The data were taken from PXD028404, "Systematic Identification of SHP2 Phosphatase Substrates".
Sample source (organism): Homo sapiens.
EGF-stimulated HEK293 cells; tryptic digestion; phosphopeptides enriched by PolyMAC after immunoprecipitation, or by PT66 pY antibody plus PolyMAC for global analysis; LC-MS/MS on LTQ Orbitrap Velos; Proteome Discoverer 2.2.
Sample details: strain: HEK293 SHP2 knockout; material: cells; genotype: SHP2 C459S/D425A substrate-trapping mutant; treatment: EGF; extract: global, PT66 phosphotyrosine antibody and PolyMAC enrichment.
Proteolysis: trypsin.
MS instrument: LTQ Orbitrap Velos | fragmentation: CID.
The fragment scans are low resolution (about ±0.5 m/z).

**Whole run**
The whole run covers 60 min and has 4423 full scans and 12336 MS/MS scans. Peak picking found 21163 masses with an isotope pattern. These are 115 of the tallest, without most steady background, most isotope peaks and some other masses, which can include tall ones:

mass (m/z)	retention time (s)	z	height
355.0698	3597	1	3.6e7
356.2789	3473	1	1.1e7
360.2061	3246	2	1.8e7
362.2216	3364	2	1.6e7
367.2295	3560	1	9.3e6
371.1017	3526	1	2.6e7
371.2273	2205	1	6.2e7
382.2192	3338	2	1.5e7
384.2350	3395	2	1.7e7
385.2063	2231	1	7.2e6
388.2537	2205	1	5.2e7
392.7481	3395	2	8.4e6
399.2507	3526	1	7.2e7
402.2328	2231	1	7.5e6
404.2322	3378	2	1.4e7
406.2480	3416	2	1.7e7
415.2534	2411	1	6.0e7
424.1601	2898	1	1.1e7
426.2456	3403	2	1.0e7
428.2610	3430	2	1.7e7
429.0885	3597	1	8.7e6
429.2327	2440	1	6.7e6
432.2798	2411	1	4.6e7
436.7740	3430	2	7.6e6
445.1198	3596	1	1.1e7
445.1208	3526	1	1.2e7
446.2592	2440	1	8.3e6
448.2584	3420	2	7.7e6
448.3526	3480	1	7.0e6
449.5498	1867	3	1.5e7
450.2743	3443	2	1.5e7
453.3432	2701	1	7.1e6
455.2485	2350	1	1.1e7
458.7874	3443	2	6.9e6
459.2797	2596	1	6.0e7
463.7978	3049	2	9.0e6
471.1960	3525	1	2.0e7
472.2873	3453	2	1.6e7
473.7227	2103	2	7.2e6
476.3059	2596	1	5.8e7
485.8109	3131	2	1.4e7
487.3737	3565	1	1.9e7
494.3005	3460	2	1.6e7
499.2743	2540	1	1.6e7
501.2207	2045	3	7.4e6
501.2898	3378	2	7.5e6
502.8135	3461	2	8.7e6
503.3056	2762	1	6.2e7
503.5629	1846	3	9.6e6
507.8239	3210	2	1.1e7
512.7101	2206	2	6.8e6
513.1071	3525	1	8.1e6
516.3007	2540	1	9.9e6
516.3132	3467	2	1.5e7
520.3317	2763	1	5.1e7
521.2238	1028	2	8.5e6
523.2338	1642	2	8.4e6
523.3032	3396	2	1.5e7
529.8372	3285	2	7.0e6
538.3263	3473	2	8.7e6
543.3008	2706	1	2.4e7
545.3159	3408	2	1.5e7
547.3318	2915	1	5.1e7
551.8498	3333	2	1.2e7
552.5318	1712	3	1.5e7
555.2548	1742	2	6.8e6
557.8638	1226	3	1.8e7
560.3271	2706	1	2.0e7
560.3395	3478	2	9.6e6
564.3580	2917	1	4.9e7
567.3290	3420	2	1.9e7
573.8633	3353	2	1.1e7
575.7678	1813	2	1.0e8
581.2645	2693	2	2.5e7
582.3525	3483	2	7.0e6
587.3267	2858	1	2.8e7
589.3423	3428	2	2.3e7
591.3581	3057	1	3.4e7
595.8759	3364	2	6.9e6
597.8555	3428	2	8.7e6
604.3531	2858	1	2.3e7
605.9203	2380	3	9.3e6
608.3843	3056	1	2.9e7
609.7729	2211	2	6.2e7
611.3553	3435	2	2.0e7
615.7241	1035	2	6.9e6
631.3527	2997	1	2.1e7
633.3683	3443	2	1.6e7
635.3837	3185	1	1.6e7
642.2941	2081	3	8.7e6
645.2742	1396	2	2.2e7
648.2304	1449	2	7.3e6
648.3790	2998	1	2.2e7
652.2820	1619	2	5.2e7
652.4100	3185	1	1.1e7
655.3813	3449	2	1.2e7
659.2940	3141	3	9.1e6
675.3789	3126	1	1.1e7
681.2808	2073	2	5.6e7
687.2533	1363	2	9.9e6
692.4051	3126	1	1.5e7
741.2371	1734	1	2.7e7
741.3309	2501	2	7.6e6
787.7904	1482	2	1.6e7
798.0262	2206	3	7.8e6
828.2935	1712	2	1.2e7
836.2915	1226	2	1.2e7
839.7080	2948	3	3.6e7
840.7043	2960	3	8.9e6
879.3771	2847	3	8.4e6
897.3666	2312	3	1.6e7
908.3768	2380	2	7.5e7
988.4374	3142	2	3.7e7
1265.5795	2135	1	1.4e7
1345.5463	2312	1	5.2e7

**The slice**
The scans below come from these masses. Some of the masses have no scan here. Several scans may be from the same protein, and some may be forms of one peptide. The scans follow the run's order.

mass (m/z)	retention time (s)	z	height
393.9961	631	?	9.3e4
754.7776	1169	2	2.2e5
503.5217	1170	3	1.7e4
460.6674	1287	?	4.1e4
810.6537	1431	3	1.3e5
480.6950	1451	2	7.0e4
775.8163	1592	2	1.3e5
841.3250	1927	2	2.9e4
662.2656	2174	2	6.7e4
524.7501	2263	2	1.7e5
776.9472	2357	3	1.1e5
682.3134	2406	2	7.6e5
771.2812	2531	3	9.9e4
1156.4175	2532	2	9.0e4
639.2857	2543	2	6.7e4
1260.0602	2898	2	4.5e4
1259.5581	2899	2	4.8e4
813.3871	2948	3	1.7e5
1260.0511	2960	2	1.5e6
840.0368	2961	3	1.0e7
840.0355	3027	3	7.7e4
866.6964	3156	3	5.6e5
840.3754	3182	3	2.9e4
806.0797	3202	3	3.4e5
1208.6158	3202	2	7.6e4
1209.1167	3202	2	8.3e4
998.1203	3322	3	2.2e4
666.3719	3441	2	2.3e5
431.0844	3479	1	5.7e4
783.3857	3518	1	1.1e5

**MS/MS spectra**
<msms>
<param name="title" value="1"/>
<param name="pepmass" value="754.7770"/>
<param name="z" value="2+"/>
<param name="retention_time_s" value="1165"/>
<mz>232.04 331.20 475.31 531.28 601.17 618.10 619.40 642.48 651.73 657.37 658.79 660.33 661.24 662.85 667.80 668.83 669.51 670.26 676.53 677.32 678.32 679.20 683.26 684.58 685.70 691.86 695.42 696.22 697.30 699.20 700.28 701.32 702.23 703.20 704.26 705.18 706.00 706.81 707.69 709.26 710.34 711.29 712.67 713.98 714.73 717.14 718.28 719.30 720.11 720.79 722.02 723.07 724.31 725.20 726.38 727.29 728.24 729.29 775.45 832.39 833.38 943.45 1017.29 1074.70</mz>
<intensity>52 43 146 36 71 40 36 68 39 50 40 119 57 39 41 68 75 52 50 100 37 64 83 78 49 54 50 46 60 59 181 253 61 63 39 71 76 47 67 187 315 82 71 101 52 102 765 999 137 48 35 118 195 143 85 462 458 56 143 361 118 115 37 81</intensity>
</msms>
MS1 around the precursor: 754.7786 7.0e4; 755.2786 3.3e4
What each peak is: {"y2": 232.04, "y3": 331.20, "y5": 475.31, "y6": 718.28, "y7": 775.45, "y8": 832.39, "y10": 1074.70, "y12^2": 668.83, "b6": 677.32, "y6-18": 700.28, "y6-17": 701.32, "y9-17": 943.45, "b5-18": 531.28, "b6-17": 660.33, "b7-17": 717.14, "b9-17": 1017.29, "b6-17 13C": 661.24, "b6 13C": 678.32, "y6-17 13C": 702.23, "y8 13C": 833.38}
What it could be:
1. DGM[Oxidation]DNQGGY[Phospho]GSVGR | 0.98

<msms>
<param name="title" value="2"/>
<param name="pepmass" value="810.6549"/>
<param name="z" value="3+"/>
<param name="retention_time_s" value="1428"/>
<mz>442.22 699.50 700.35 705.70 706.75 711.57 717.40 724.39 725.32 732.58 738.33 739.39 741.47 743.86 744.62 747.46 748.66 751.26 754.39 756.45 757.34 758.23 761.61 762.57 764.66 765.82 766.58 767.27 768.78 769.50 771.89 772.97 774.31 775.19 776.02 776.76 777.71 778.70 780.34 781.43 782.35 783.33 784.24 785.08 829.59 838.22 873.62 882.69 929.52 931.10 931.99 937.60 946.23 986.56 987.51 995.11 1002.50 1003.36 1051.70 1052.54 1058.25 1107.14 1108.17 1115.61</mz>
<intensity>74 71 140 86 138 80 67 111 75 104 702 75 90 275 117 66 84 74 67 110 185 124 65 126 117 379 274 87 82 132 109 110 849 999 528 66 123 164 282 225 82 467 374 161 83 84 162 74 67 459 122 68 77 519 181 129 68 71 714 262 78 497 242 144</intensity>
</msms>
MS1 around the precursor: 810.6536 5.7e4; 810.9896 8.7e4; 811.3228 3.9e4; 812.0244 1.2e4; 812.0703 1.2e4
What each peak is: nothing assigned
What it could be: not identified

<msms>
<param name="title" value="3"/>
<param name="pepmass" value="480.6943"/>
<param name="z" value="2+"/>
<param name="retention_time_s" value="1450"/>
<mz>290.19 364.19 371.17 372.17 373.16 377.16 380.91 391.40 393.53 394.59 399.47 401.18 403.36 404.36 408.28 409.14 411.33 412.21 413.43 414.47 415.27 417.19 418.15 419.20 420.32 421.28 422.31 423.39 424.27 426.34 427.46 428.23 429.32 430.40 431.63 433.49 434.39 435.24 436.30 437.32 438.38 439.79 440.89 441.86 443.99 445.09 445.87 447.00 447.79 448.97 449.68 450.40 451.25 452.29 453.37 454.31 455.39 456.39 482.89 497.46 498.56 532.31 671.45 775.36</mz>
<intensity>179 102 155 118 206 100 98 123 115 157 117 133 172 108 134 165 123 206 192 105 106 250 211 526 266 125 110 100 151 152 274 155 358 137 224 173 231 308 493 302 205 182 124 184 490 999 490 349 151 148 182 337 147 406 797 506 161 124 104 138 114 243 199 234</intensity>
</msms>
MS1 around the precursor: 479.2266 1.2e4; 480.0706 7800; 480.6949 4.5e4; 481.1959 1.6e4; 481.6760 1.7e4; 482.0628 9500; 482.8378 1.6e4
What each peak is: {"y2": 290.19, "y3": 419.20, "y4": 532.31, "y5": 775.36, "b3-17": 412.21, "a3 or y3-18": 401.18}
What it could be:
1. ANY[Phospho]LEDR | 0.98

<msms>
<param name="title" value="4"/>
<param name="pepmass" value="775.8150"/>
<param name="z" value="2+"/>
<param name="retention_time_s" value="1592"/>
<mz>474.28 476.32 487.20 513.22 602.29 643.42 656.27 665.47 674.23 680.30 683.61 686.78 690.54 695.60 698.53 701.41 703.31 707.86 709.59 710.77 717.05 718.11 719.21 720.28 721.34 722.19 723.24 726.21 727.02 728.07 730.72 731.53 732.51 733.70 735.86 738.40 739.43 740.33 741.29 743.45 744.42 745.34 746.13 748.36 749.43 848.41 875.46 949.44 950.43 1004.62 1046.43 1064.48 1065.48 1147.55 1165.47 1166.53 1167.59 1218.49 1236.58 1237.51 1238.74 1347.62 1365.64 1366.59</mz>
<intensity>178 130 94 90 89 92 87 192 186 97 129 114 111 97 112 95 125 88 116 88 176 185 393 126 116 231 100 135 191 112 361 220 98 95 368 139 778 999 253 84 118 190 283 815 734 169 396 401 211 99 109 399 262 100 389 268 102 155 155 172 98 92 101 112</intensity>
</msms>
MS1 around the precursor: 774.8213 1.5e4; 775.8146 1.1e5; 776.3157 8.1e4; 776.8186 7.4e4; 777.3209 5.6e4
What each peak is: {"y4": 476.32, "y5": 719.21, "y6": 848.41, "y7": 949.44, "y8": 1064.48, "y9": 1165.47, "y10": 1236.58, "y11": 1365.64, "b5": 487.20, "b6": 602.29, "b7": 703.31, "y5-18": 701.41, "y8-18": 1046.43, "y10-18": 1218.49, "y5 13C": 720.28, "y7 13C": 950.43, "y8 13C": 1065.48, "y9 13C": 1166.53}
What it could be:
1. GQEATDTEY[Phospho]SEIK | 0.99

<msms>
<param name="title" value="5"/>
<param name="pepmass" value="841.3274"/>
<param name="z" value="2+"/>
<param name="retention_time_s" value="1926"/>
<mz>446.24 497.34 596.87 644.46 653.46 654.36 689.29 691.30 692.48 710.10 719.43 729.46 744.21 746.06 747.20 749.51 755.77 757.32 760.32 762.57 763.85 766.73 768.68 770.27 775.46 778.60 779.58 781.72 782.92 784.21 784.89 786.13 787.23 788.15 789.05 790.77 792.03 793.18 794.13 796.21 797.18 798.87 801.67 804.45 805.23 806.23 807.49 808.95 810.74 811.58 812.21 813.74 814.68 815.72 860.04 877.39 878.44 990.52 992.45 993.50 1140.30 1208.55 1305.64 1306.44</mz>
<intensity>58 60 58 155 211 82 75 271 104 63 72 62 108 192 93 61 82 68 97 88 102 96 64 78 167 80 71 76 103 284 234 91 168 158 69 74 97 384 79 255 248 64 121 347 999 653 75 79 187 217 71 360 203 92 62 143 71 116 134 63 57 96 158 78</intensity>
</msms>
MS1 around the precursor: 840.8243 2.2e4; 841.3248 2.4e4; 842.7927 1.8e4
What each peak is: nothing assigned
What it could be: no confident match

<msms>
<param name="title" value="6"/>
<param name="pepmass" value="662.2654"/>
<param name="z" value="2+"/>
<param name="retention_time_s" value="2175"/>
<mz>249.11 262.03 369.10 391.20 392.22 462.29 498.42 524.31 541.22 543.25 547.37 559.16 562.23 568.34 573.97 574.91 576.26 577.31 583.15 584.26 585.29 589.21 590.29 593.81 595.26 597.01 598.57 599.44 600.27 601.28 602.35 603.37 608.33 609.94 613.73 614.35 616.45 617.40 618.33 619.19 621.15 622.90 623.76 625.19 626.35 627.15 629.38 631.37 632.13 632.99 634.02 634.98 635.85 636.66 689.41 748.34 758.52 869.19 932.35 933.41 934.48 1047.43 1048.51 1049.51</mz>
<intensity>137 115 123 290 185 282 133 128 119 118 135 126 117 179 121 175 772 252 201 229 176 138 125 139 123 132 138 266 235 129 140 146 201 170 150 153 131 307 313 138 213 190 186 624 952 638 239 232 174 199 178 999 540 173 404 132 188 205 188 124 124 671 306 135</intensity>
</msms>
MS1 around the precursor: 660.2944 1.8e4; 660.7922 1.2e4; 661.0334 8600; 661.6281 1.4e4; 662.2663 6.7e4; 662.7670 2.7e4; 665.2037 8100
What each peak is: {"y2": 262.03, "y3": 391.20, "y4": 462.29, "y5": 576.26, "y6": 689.41, "y7": 932.35, "y8": 1047.43, "y8^2": 524.31, "b5": 748.34, "a2": 249.11, "y5 13C": 577.31, "y8 13C": 1048.51}
What it could be:
1. FEDY[Phospho]LNAESR | 0.99

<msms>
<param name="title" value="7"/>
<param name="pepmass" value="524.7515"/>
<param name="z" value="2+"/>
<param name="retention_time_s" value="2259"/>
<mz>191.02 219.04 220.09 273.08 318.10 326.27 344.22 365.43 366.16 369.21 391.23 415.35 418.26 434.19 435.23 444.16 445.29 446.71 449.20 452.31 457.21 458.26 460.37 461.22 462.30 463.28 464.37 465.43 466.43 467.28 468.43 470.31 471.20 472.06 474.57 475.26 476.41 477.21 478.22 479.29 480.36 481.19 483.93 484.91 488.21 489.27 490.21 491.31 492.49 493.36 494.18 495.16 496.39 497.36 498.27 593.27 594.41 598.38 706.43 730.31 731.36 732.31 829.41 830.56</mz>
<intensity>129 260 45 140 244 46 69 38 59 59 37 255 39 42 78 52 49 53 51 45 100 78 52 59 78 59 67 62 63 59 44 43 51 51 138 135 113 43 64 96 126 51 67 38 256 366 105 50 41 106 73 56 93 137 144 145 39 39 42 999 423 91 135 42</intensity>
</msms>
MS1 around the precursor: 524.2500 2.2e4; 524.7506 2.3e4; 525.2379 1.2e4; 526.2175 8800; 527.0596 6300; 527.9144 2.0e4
What each peak is: {"y4": 452.31, "y6": 730.31, "y7": 829.41, "b2": 219.04, "b3": 318.10, "y4-17": 435.23, "b5-98": 498.27, "a2": 191.02, "b4 or y7^2": 415.35, "p-98^2": 475.26, "y7 13C": 830.56}
What it could be:
1. FAVPT[Phospho]YAAK via the M+1 peak | 0.65

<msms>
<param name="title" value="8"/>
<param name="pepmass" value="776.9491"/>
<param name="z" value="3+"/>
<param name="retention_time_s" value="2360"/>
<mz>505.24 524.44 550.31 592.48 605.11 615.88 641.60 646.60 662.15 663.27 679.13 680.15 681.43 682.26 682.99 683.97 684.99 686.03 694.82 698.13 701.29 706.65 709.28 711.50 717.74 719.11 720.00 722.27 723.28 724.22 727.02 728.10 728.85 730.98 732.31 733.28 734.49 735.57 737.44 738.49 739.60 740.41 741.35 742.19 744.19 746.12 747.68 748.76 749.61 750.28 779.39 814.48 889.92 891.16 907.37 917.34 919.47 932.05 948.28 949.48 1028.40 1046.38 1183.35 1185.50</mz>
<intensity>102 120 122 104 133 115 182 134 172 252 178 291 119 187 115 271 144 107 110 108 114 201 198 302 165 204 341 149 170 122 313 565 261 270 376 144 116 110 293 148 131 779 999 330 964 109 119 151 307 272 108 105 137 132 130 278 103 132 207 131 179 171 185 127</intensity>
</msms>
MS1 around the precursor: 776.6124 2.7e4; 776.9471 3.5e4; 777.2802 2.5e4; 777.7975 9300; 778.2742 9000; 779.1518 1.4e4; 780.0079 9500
What each peak is: {"y6": 750.28, "y7": 917.34, "y8": 1046.38, "y11^2": 711.50, "y14^2": 889.92, "b5": 550.31, "b6": 679.13, "b8": 907.37, "b10": 1183.35, "b10^2": 592.48, "y8-98": 948.28, "y12-98^2": 727.02, "p-98^3": 744.19, "y8-98 13C": 949.48}
What it could be:
1. FGESEEVEM[Oxidation]EVES[Phospho]DEEDDK via the M+1 peak | 0.85

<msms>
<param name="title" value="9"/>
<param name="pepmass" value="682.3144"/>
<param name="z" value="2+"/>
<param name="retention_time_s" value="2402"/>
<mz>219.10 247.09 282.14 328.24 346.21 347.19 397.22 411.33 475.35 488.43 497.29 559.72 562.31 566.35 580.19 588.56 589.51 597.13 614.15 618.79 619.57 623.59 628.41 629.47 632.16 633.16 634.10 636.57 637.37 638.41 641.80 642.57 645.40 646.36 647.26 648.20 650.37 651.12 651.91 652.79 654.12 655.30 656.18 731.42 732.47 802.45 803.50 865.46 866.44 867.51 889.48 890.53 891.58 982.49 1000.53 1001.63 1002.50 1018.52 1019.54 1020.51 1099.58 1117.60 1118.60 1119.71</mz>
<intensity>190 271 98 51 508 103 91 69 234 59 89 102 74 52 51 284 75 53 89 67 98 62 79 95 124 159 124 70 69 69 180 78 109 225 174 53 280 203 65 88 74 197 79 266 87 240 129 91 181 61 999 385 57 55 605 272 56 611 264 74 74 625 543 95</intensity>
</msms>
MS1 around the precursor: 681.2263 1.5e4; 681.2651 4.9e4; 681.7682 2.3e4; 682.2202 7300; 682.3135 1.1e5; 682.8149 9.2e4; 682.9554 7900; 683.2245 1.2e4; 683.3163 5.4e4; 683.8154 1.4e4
What each peak is: {"y4": 488.43, "y5": 731.42, "y6": 802.45, "y7": 889.48, "y8": 1018.52, "y9": 1117.60, "b2": 247.09, "b3": 346.21, "b4": 475.35, "b5": 562.31, "y9-18": 1099.58, "b3-18": 328.24, "a2": 219.10, "y5 13C": 732.47, "y6 13C": 803.50, "y7 13C": 890.53, "y8 13C": 1019.54, "y9 13C": 1118.60}
What it could be:
1. M[Oxidation]VVESAY[Phospho]EVIK | 0.99

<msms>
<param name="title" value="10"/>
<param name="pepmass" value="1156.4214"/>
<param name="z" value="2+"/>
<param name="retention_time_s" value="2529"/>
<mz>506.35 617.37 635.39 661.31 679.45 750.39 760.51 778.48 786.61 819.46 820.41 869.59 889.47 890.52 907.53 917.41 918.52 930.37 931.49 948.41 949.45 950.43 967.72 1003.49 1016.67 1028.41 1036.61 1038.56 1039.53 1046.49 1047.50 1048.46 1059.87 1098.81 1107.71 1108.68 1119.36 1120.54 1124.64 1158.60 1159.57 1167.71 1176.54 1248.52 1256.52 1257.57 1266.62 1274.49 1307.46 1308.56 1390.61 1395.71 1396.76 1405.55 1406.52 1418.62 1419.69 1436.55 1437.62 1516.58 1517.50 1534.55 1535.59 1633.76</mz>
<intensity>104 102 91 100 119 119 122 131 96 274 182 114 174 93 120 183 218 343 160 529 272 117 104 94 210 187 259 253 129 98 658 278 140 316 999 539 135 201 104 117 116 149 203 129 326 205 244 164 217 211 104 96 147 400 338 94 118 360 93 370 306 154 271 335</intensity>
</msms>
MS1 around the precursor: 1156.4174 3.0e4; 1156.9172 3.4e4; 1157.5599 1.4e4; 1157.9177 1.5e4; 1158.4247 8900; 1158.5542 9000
What each peak is: {"y4": 506.35, "y5": 635.39, "y6": 750.39, "y7": 917.41, "y8": 1046.49, "y10": 1274.49, "y11": 1405.55, "y12": 1534.55, "y13": 1633.76, "b6": 679.45, "b7": 778.48, "b8": 907.53, "b9": 1038.56, "b10": 1167.71, "b11": 1266.62, "b12": 1395.71, "y5-18": 617.37, "y7-98": 819.46, "y8-98": 948.41, "y8-18": 1028.41, "y9-98": 1047.50, "y10-98": 1176.54, "y11-98": 1307.46, "y12-98": 1436.55, "y13-98": 1535.59, "b6-18": 661.31, "b7-18": 760.51, "b8-18": 889.47, "b11-18": 1248.52, "p-98^2": 1107.71, "y7-98 13C": 820.41, "b8-18 13C": 890.52, "y8-98 13C": 949.45, "b9 13C": 1039.53, "y9-98 13C": 1048.46, "y11-98 13C": 1308.56, "y11 13C": 1406.52, "y12-98 13C": 1437.62}
What it could be:
1. FGESEEVEMEVES[Phospho]DEEDDK | 0.99

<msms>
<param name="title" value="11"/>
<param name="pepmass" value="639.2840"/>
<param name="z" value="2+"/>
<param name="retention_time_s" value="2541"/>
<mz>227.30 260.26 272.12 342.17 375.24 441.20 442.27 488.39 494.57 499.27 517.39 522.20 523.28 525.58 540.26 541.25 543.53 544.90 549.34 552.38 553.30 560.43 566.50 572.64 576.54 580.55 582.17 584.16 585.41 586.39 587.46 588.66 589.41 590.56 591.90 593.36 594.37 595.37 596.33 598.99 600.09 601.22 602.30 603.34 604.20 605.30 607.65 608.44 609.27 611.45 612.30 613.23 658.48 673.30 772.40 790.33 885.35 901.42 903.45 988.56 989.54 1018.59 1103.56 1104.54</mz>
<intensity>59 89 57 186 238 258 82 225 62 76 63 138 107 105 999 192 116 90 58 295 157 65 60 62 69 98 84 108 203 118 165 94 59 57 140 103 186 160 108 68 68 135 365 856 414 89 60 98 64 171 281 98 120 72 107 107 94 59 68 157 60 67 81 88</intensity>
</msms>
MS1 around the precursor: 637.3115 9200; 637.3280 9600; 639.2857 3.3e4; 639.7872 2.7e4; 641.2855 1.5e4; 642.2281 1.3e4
What each peak is: {"y2": 260.26, "y3": 375.24, "y4": 488.39, "y5": 587.46, "y6": 658.48, "y7": 901.42, "y8": 988.56, "y9": 1103.56, "y9^2": 552.38, "b7": 790.33, "b8": 903.45, "b9": 1018.59, "b3-18": 272.12, "b5-18": 602.30, "b6-18": 673.30, "b7-18": 772.40, "b8-18": 885.35, "y8 13C": 989.54}
What it could be:
1. SSDSY[Phospho]AVIDLK | 0.90
2. SSDS[Phospho]YAVIDLK | 0.05
Localization is not certain.

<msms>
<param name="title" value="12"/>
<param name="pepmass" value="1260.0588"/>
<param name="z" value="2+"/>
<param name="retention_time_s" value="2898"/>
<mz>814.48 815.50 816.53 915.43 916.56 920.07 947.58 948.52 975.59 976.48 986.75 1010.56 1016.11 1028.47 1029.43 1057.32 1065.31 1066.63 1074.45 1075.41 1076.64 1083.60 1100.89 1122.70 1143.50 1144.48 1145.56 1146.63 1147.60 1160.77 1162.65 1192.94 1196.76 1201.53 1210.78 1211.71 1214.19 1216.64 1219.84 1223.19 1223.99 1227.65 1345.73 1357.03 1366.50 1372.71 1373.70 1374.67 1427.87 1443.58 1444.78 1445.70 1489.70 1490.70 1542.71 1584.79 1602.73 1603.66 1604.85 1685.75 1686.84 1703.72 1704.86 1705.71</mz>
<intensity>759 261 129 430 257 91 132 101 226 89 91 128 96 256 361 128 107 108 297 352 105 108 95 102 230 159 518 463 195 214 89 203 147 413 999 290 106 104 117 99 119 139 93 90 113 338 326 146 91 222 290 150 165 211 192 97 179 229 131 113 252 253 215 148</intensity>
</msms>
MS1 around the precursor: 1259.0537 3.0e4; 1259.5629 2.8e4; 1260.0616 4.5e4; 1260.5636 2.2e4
What each peak is: {"y6": 814.48, "y7": 915.43, "y8": 1028.47, "y9": 1143.50, "y11": 1372.71, "y12": 1443.58, "y13": 1542.71, "y20^2": 1122.70, "b10": 1075.41, "b14": 1490.70, "b15": 1603.66, "y8-18": 1010.56, "y12-98": 1345.73, "y13-98": 1444.78, "b10-18": 1057.32, "p-98^2": 1210.78, "y6 13C": 815.50, "y7 13C": 916.56, "y9 13C": 1144.48, "y11 13C": 1373.70, "y13-98 13C": 1445.70, "b15 13C": 1604.85}
What it could be:
1. LC[+58.0055]DFGSASHVADNDITPYLVS[+79.9663]R via the M+1 peak | 0.65
2. LC[+58.0055]DFGSASHVADNDITPY[+79.9663]LVSR via the M+1 peak | 0.20
Localization is not certain.

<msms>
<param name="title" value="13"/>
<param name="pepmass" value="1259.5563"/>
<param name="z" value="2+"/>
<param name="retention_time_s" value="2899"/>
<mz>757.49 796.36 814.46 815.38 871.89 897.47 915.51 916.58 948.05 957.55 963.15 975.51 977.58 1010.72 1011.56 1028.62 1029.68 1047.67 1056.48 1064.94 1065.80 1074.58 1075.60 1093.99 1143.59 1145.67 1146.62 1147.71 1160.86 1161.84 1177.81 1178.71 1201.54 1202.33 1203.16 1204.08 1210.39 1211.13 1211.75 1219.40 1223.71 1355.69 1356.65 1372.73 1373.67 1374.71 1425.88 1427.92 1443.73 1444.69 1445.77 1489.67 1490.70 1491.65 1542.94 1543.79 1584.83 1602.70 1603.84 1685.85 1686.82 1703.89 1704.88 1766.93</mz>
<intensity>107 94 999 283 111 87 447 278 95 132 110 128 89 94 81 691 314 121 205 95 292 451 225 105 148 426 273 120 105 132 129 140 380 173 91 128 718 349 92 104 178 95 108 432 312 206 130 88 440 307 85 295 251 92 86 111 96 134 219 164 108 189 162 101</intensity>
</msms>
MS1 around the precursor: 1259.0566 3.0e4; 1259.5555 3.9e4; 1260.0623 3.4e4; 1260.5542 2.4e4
What each peak is: {"y6": 814.46, "y7": 915.51, "y8": 1028.62, "y9": 1143.59, "y11": 1372.73, "y12": 1443.73, "y13": 1542.94, "y15": 1766.93, "y17^2": 963.15, "b10": 1075.60, "b15": 1603.84, "y11-17": 1355.69, "y6 13C": 815.38, "y7 13C": 916.58, "y8 13C": 1029.68, "y11 13C": 1373.67, "y12 13C": 1444.69}
What it could be:
1. LC[+58.0055]DFGSASHVADNDITPY[+79.9663]LVSR | 0.90

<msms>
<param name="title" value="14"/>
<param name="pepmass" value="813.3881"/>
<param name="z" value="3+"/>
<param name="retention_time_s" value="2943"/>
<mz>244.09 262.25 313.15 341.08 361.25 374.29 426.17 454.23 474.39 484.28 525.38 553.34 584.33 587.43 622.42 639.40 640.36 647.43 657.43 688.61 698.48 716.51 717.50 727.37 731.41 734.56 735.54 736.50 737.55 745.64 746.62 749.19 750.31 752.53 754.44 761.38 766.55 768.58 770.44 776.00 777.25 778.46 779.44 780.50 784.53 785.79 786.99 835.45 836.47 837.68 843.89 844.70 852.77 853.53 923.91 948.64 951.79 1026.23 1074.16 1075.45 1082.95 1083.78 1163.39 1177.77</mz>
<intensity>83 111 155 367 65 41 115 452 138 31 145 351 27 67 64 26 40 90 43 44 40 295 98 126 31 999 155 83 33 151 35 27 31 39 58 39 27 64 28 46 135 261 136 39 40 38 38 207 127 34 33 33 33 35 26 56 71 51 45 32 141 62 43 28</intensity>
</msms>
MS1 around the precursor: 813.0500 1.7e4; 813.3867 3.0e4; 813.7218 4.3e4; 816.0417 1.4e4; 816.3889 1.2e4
Against scan 13, the neutral mass is about 79.96 Da lighter. The peaks in common include scan 13's b10. Moved by the same mass: scan 13's y6 to 734.56, y7 to 835.45, y8 to 948.64.
What each peak is: {"y2": 262.25, "y3": 361.25, "y4": 474.39, "y6": 734.56, "y7": 835.45, "y8": 948.64, "y10": 1177.77, "y18^2": 951.79, "y20^2": 1082.95, "y21^2": 1163.39, "b6^2": 341.08, "b7": 752.53, "b10": 1075.45, "b13^2": 688.61, "b14^2": 745.64, "y2-18": 244.09, "y6 13C": 735.54, "y7 13C": 836.47}
What it could be:
1. LC[+58.0055]DFGSASHVADNDITPYLVSR | 0.90

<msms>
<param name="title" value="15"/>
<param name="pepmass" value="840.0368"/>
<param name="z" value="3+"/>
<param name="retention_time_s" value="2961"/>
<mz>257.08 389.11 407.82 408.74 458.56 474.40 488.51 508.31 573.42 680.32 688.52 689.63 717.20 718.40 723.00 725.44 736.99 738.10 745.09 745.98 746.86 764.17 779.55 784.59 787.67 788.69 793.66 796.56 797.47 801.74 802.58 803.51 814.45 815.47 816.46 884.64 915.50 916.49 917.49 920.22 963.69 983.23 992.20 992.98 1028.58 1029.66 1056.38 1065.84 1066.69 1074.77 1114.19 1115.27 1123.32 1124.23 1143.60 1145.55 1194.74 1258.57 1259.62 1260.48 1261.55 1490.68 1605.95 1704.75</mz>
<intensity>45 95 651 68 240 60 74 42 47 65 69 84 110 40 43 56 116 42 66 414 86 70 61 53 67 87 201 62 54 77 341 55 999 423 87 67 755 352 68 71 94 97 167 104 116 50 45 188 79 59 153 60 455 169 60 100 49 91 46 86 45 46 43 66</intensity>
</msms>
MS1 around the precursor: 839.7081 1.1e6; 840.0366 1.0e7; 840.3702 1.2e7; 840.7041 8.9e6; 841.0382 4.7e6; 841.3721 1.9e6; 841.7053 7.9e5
The same neutral mass as scan 13, in a different charge state. Recurring here: scan 13's y6, y7, y8 and y9.
What each peak is: {"y4": 474.40, "y5": 717.20, "y6": 814.45, "y6^2": 407.82, "y7": 915.50, "y7^2": 458.56, "y8": 1028.58, "y9": 1143.60, "b13^2": 688.52, "b14": 1490.68, "b14^2": 745.98, "b16": 1704.75, "b2-18": 257.08, "b14-18^2": 736.99, "b15-18^2": 793.66, "b15^2 or y21^3": 802.58, "y5 13C": 718.40, "y6 13C": 815.47, "y7 13C": 916.49, "y8 13C": 1029.66}
What it could be:
1. LC[+58.0055]DFGSASHVADNDITPY[+79.9663]LVSR | 0.90

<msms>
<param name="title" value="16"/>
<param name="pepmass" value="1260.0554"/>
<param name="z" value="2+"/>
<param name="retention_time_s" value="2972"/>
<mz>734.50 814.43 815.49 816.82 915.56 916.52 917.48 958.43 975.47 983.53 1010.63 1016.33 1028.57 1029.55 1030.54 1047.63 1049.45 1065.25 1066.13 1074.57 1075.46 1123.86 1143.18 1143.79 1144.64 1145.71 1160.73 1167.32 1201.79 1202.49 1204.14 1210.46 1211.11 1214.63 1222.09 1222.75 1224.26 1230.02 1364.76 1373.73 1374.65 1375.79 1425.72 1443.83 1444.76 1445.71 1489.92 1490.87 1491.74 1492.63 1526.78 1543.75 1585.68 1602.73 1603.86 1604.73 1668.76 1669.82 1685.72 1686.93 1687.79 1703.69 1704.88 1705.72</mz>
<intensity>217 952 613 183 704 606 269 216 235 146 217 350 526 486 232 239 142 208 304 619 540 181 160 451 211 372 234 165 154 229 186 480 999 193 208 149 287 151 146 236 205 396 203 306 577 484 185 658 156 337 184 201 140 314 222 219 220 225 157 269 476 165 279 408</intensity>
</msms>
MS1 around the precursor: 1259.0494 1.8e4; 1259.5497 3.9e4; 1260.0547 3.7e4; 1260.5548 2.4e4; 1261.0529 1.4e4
Relative to scan 13, the neutral mass is about 1.00 Da heavier. Shared peaks include that scan's y6, y7, y8 and y9.
What each peak is: {"y6": 814.43, "y7": 915.56, "y8": 1028.57, "y9": 1143.79, "y11": 1373.73, "y12": 1444.76, "y13": 1543.75, "b16": 1705.72, "y8-18": 1010.63, "y10-98": 1160.73, "b9-18": 958.43, "p-98^2": 1211.11, "y6 13C": 815.49, "y9 13C": 1144.64, "y11 13C": 1374.65, "y12 13C": 1445.71}
What it could be:
1. LC[+58.0055]DFGSASHVADN[+0.9840]DITPYLVS[+79.9663]R | 0.85

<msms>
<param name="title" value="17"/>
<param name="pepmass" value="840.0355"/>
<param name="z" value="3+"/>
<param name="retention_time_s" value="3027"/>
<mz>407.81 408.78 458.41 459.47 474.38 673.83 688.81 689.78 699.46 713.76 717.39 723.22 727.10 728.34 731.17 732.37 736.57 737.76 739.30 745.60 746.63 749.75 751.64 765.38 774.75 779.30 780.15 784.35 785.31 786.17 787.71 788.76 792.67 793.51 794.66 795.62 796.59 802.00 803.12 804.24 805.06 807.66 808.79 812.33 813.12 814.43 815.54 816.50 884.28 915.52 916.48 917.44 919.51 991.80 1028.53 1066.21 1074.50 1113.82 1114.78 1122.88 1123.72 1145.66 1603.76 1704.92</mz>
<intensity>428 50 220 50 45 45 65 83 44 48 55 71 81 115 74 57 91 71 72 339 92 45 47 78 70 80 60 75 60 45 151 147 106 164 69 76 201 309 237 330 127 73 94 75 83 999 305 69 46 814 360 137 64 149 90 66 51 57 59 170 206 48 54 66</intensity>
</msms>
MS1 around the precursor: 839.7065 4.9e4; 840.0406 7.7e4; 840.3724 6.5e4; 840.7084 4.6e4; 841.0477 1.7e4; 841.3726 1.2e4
Same precursor as scan 15. Recurring here: that scan's b16, y4, y5, y6, y6^2, y7, y7^2 and y8.
What each peak is: {"y4": 474.38, "y5": 717.39, "y6": 814.43, "y6^2": 407.81, "y7": 915.52, "y7^2": 458.41, "y8": 1028.53, "y15^2": 884.28, "y16^2": 919.51, "y18^2": 991.80, "y20^2": 1122.88, "b14^2": 745.60, "b15": 1603.76, "b16": 1704.92, "y5-18": 699.46, "b15-18^2": 793.51, "y21-18^3 or y6-18": 796.59, "y6 13C": 815.54, "y7 13C": 916.48}
What it could be:
1. LC[+58.0055]DFGSASHVADNDITPY[+79.9663]LVSR | 0.90

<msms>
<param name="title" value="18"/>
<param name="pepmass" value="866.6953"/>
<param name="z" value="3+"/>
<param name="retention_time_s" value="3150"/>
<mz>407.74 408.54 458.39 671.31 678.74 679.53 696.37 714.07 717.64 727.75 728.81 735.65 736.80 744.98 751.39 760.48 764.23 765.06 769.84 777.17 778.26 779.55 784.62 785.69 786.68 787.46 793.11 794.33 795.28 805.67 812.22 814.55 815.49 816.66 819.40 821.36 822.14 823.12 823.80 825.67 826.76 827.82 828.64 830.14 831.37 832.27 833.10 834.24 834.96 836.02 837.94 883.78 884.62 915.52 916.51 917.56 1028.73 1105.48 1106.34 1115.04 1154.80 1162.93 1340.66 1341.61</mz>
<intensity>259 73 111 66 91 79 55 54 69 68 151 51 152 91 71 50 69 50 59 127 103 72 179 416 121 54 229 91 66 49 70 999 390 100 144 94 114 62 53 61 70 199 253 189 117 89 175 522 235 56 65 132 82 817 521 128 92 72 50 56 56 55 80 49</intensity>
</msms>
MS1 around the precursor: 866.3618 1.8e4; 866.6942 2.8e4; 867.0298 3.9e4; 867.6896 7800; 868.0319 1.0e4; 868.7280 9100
Against scan 13, the neutral mass is about 79.97 Da heavier. The peaks in common include that scan's y6, y7 and y8.
What each peak is: {"y6": 814.55, "y6^2": 407.74, "y7": 915.52, "y7^2": 458.39, "y8": 1028.73, "b12^2": 671.31, "b14^2": 785.69, "b8-98": 821.36, "b14-98^2": 736.80, "y15^2 or b16-18^2": 883.78, "p-98^3": 834.24, "y6 13C": 815.49, "y7 13C": 916.51}
What it could be:
1. LC[+58.0055]DFGS[+79.9663]ASHVADNDITPY[+79.9663]LVSR | 0.70
2. LC[+58.0055]DFGS[+79.9663]ASHVADNDITPYLVS[+79.9663]R | 0.15
Localization is not certain.

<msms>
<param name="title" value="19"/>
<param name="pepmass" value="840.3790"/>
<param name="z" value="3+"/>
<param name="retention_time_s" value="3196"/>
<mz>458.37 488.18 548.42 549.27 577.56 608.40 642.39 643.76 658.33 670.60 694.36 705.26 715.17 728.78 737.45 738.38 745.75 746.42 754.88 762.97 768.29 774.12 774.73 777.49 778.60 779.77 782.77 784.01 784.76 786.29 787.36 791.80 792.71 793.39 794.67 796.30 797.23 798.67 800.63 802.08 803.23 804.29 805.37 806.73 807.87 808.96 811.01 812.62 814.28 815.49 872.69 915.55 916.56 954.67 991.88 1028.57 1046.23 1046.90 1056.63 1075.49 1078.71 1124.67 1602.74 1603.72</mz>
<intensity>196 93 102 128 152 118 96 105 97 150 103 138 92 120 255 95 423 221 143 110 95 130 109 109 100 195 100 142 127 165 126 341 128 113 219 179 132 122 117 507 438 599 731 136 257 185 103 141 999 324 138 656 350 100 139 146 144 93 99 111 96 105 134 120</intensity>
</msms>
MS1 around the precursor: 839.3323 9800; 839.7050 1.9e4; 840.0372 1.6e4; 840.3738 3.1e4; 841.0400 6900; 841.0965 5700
What each peak is: {"y6": 814.28, "y7": 915.55, "y7^2": 458.37, "y8": 1028.57, "y18^2": 991.88, "b10": 1075.49, "b14^2": 745.75, "b15^2": 802.08, "b15-18^2": 793.39, "y7 13C": 916.56}
What it could be:
1. LC[+58.0055]DFGSASHVADNDITPY[+79.9663]LVSR via the M+1 peak | 0.30

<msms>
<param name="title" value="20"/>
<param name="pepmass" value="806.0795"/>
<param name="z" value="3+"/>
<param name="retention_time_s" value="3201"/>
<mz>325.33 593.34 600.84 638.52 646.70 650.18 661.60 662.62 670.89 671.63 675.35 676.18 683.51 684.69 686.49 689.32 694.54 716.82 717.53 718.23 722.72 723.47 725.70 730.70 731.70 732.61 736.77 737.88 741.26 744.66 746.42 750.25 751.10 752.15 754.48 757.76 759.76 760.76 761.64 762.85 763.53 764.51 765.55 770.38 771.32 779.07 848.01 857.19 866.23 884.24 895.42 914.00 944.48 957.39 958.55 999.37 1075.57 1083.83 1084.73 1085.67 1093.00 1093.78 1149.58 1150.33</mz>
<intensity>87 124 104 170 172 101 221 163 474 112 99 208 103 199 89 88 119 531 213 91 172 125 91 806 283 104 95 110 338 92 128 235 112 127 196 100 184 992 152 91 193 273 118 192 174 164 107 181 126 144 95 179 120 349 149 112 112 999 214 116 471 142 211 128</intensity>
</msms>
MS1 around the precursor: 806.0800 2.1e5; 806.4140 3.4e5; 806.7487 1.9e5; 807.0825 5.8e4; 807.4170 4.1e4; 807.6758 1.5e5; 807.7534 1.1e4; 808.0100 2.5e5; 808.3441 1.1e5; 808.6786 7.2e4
What each peak is: {"y5": 650.18, "y8": 957.39, "y13^2": 725.70, "y14^2": 760.76, "y16^2": 866.23, "b13^2": 646.70, "b15^2": 730.70, "b16^2": 779.07, "b18^2": 884.24, "b21^2": 1093.00, "b21-18^2": 1083.83, "y8 13C": 958.55}
What it could be:
1. VSSQGNLIPARPAPAPPLY[Phospho]SSLT | 0.90

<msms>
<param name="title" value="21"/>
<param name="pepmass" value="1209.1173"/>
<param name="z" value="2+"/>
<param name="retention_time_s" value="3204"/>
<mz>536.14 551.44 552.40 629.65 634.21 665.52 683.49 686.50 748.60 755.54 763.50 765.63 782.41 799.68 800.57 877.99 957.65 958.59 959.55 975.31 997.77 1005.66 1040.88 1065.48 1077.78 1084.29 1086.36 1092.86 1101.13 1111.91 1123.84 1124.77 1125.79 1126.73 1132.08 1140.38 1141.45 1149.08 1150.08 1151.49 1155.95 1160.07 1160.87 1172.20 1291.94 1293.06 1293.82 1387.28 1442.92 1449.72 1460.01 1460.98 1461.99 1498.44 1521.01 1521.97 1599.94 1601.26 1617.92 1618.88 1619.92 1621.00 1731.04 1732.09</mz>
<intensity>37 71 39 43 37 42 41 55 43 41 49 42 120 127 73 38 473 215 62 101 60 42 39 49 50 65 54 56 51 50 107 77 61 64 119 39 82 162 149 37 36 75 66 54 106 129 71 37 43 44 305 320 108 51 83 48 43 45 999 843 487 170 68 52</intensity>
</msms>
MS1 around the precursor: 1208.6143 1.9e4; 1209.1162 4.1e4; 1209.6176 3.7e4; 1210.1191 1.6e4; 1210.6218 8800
What each peak is: {"y6": 763.50, "y8": 957.65, "y14": 1521.01, "y15": 1617.92, "y16": 1731.04, "b7": 686.50, "b8": 799.68, "b11": 1123.84, "b13": 1291.94, "b15": 1460.01, "y15-18": 1599.94, "b15-17": 1442.92, "b8 13C": 800.57, "y8 13C": 958.59, "b11 13C": 1124.77, "b15 13C": 1460.98, "y14 13C": 1521.97, "y15 13C": 1618.88, "y16 13C": 1732.09}
What it could be:
1. VSSQGNLIPARPAPAPPLY[Phospho]SSLT via the M+1 peak | 0.98

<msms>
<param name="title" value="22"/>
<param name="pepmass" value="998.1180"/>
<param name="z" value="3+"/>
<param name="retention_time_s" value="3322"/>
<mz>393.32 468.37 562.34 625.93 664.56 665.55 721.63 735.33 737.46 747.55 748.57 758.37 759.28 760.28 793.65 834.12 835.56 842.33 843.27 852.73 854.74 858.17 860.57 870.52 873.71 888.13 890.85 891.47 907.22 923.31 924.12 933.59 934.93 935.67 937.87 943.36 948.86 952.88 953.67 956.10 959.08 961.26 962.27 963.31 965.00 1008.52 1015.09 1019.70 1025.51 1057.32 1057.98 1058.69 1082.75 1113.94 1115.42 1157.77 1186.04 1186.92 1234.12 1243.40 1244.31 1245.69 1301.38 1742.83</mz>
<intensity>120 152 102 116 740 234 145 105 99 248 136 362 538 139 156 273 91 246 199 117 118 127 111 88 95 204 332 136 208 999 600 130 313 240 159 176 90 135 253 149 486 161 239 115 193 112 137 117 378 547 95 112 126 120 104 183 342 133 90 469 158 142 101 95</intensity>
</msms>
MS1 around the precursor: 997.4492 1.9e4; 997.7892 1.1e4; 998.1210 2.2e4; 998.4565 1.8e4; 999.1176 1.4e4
What each peak is: nothing assigned
What it could be: no peptide assigned

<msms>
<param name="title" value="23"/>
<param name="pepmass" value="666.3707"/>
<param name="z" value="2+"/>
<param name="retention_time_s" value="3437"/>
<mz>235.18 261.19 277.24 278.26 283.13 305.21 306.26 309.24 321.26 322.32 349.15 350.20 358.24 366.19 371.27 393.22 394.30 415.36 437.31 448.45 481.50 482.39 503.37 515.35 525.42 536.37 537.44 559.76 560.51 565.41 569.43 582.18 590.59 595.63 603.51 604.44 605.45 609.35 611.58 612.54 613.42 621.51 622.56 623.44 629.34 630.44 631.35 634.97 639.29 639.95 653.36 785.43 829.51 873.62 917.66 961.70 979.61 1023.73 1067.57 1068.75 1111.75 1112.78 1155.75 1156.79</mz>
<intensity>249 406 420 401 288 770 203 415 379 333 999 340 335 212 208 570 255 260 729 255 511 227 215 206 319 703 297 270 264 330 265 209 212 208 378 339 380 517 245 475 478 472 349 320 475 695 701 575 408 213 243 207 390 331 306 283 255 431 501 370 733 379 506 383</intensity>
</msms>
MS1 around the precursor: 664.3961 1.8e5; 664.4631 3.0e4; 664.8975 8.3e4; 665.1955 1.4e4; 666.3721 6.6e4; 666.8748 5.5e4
What each peak is: nothing assigned
What it could be: unidentified

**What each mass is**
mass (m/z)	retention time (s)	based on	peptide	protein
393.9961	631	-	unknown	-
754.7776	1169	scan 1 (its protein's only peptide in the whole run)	DGM[Oxidation]DNQGGY[Phospho]GSVGR	HNRNPH3 (rests on one peptide)
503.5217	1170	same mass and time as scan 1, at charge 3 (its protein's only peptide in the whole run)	DGM[Oxidation]DNQGGY[Phospho]GSVGR	HNRNPH3 (rests on one peptide)
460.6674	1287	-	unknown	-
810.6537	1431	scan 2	unknown	-
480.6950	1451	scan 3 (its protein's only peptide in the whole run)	ANY[Phospho]LEDR	STXBP3 (rests on one peptide)
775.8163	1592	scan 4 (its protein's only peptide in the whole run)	GQEATDTEY[Phospho]SEIK	SIGLEC9 (rests on one peptide)
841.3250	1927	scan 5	unknown	-
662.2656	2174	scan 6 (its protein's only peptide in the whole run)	FEDY[Phospho]LNAESR	SEPTIN7 (rests on one peptide)
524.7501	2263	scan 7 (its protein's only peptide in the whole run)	FAVPT[Phospho]YAAK via the M+1 peak (uncertain)	ADAM9, if the peptide is right (rests on one peptide)
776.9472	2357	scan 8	FGESEEVEM[Oxidation]EVES[Phospho]DEEDDK via the M+1 peak	SF3A1
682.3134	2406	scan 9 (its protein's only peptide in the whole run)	M[Oxidation]VVESAY[Phospho]EVIK	LDHB (rests on one peptide)
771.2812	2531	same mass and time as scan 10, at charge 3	FGESEEVEMEVES[Phospho]DEEDDK	SF3A1
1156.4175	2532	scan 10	FGESEEVEMEVES[Phospho]DEEDDK	SF3A1
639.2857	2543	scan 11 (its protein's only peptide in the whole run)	SSDSY[Phospho]AVIDLK (site uncertain)	FRS3 (rests on one peptide)
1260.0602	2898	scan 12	LC[+58.0055]DFGSASHVADNDITPYLVS[+79.9663]R via the M+1 peak (site uncertain)	PRP4K
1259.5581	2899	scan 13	LC[+58.0055]DFGSASHVADNDITPY[+79.9663]LVSR	PRP4K
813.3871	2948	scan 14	LC[+58.0055]DFGSASHVADNDITPYLVSR	PRP4K
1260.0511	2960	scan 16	LC[+58.0055]DFGSASHVADN[+0.9840]DITPYLVS[+79.9663]R	PRP4K
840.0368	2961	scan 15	LC[+58.0055]DFGSASHVADNDITPY[+79.9663]LVSR	PRP4K
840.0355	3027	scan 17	LC[+58.0055]DFGSASHVADNDITPY[+79.9663]LVSR	PRP4K
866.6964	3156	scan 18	LC[+58.0055]DFGS[+79.9663]ASHVADNDITPY[+79.9663]LVSR (site uncertain)	PRP4K
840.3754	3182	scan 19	LC[+58.0055]DFGSASHVADNDITPY[+79.9663]LVSR via the M+1 peak (only a guess)	PRP4K, if the peptide is right
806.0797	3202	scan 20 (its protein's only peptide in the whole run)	VSSQGNLIPARPAPAPPLY[Phospho]SSLT	ADAM9 (rests on one peptide)
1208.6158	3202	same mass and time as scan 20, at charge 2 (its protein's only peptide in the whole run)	VSSQGNLIPARPAPAPPLY[Phospho]SSLT	ADAM9 (rests on one peptide)
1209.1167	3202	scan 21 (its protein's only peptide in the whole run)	VSSQGNLIPARPAPAPPLY[Phospho]SSLT via the M+1 peak	ADAM9 (rests on one peptide)
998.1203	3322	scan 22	unknown	-
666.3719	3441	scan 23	unknown	-
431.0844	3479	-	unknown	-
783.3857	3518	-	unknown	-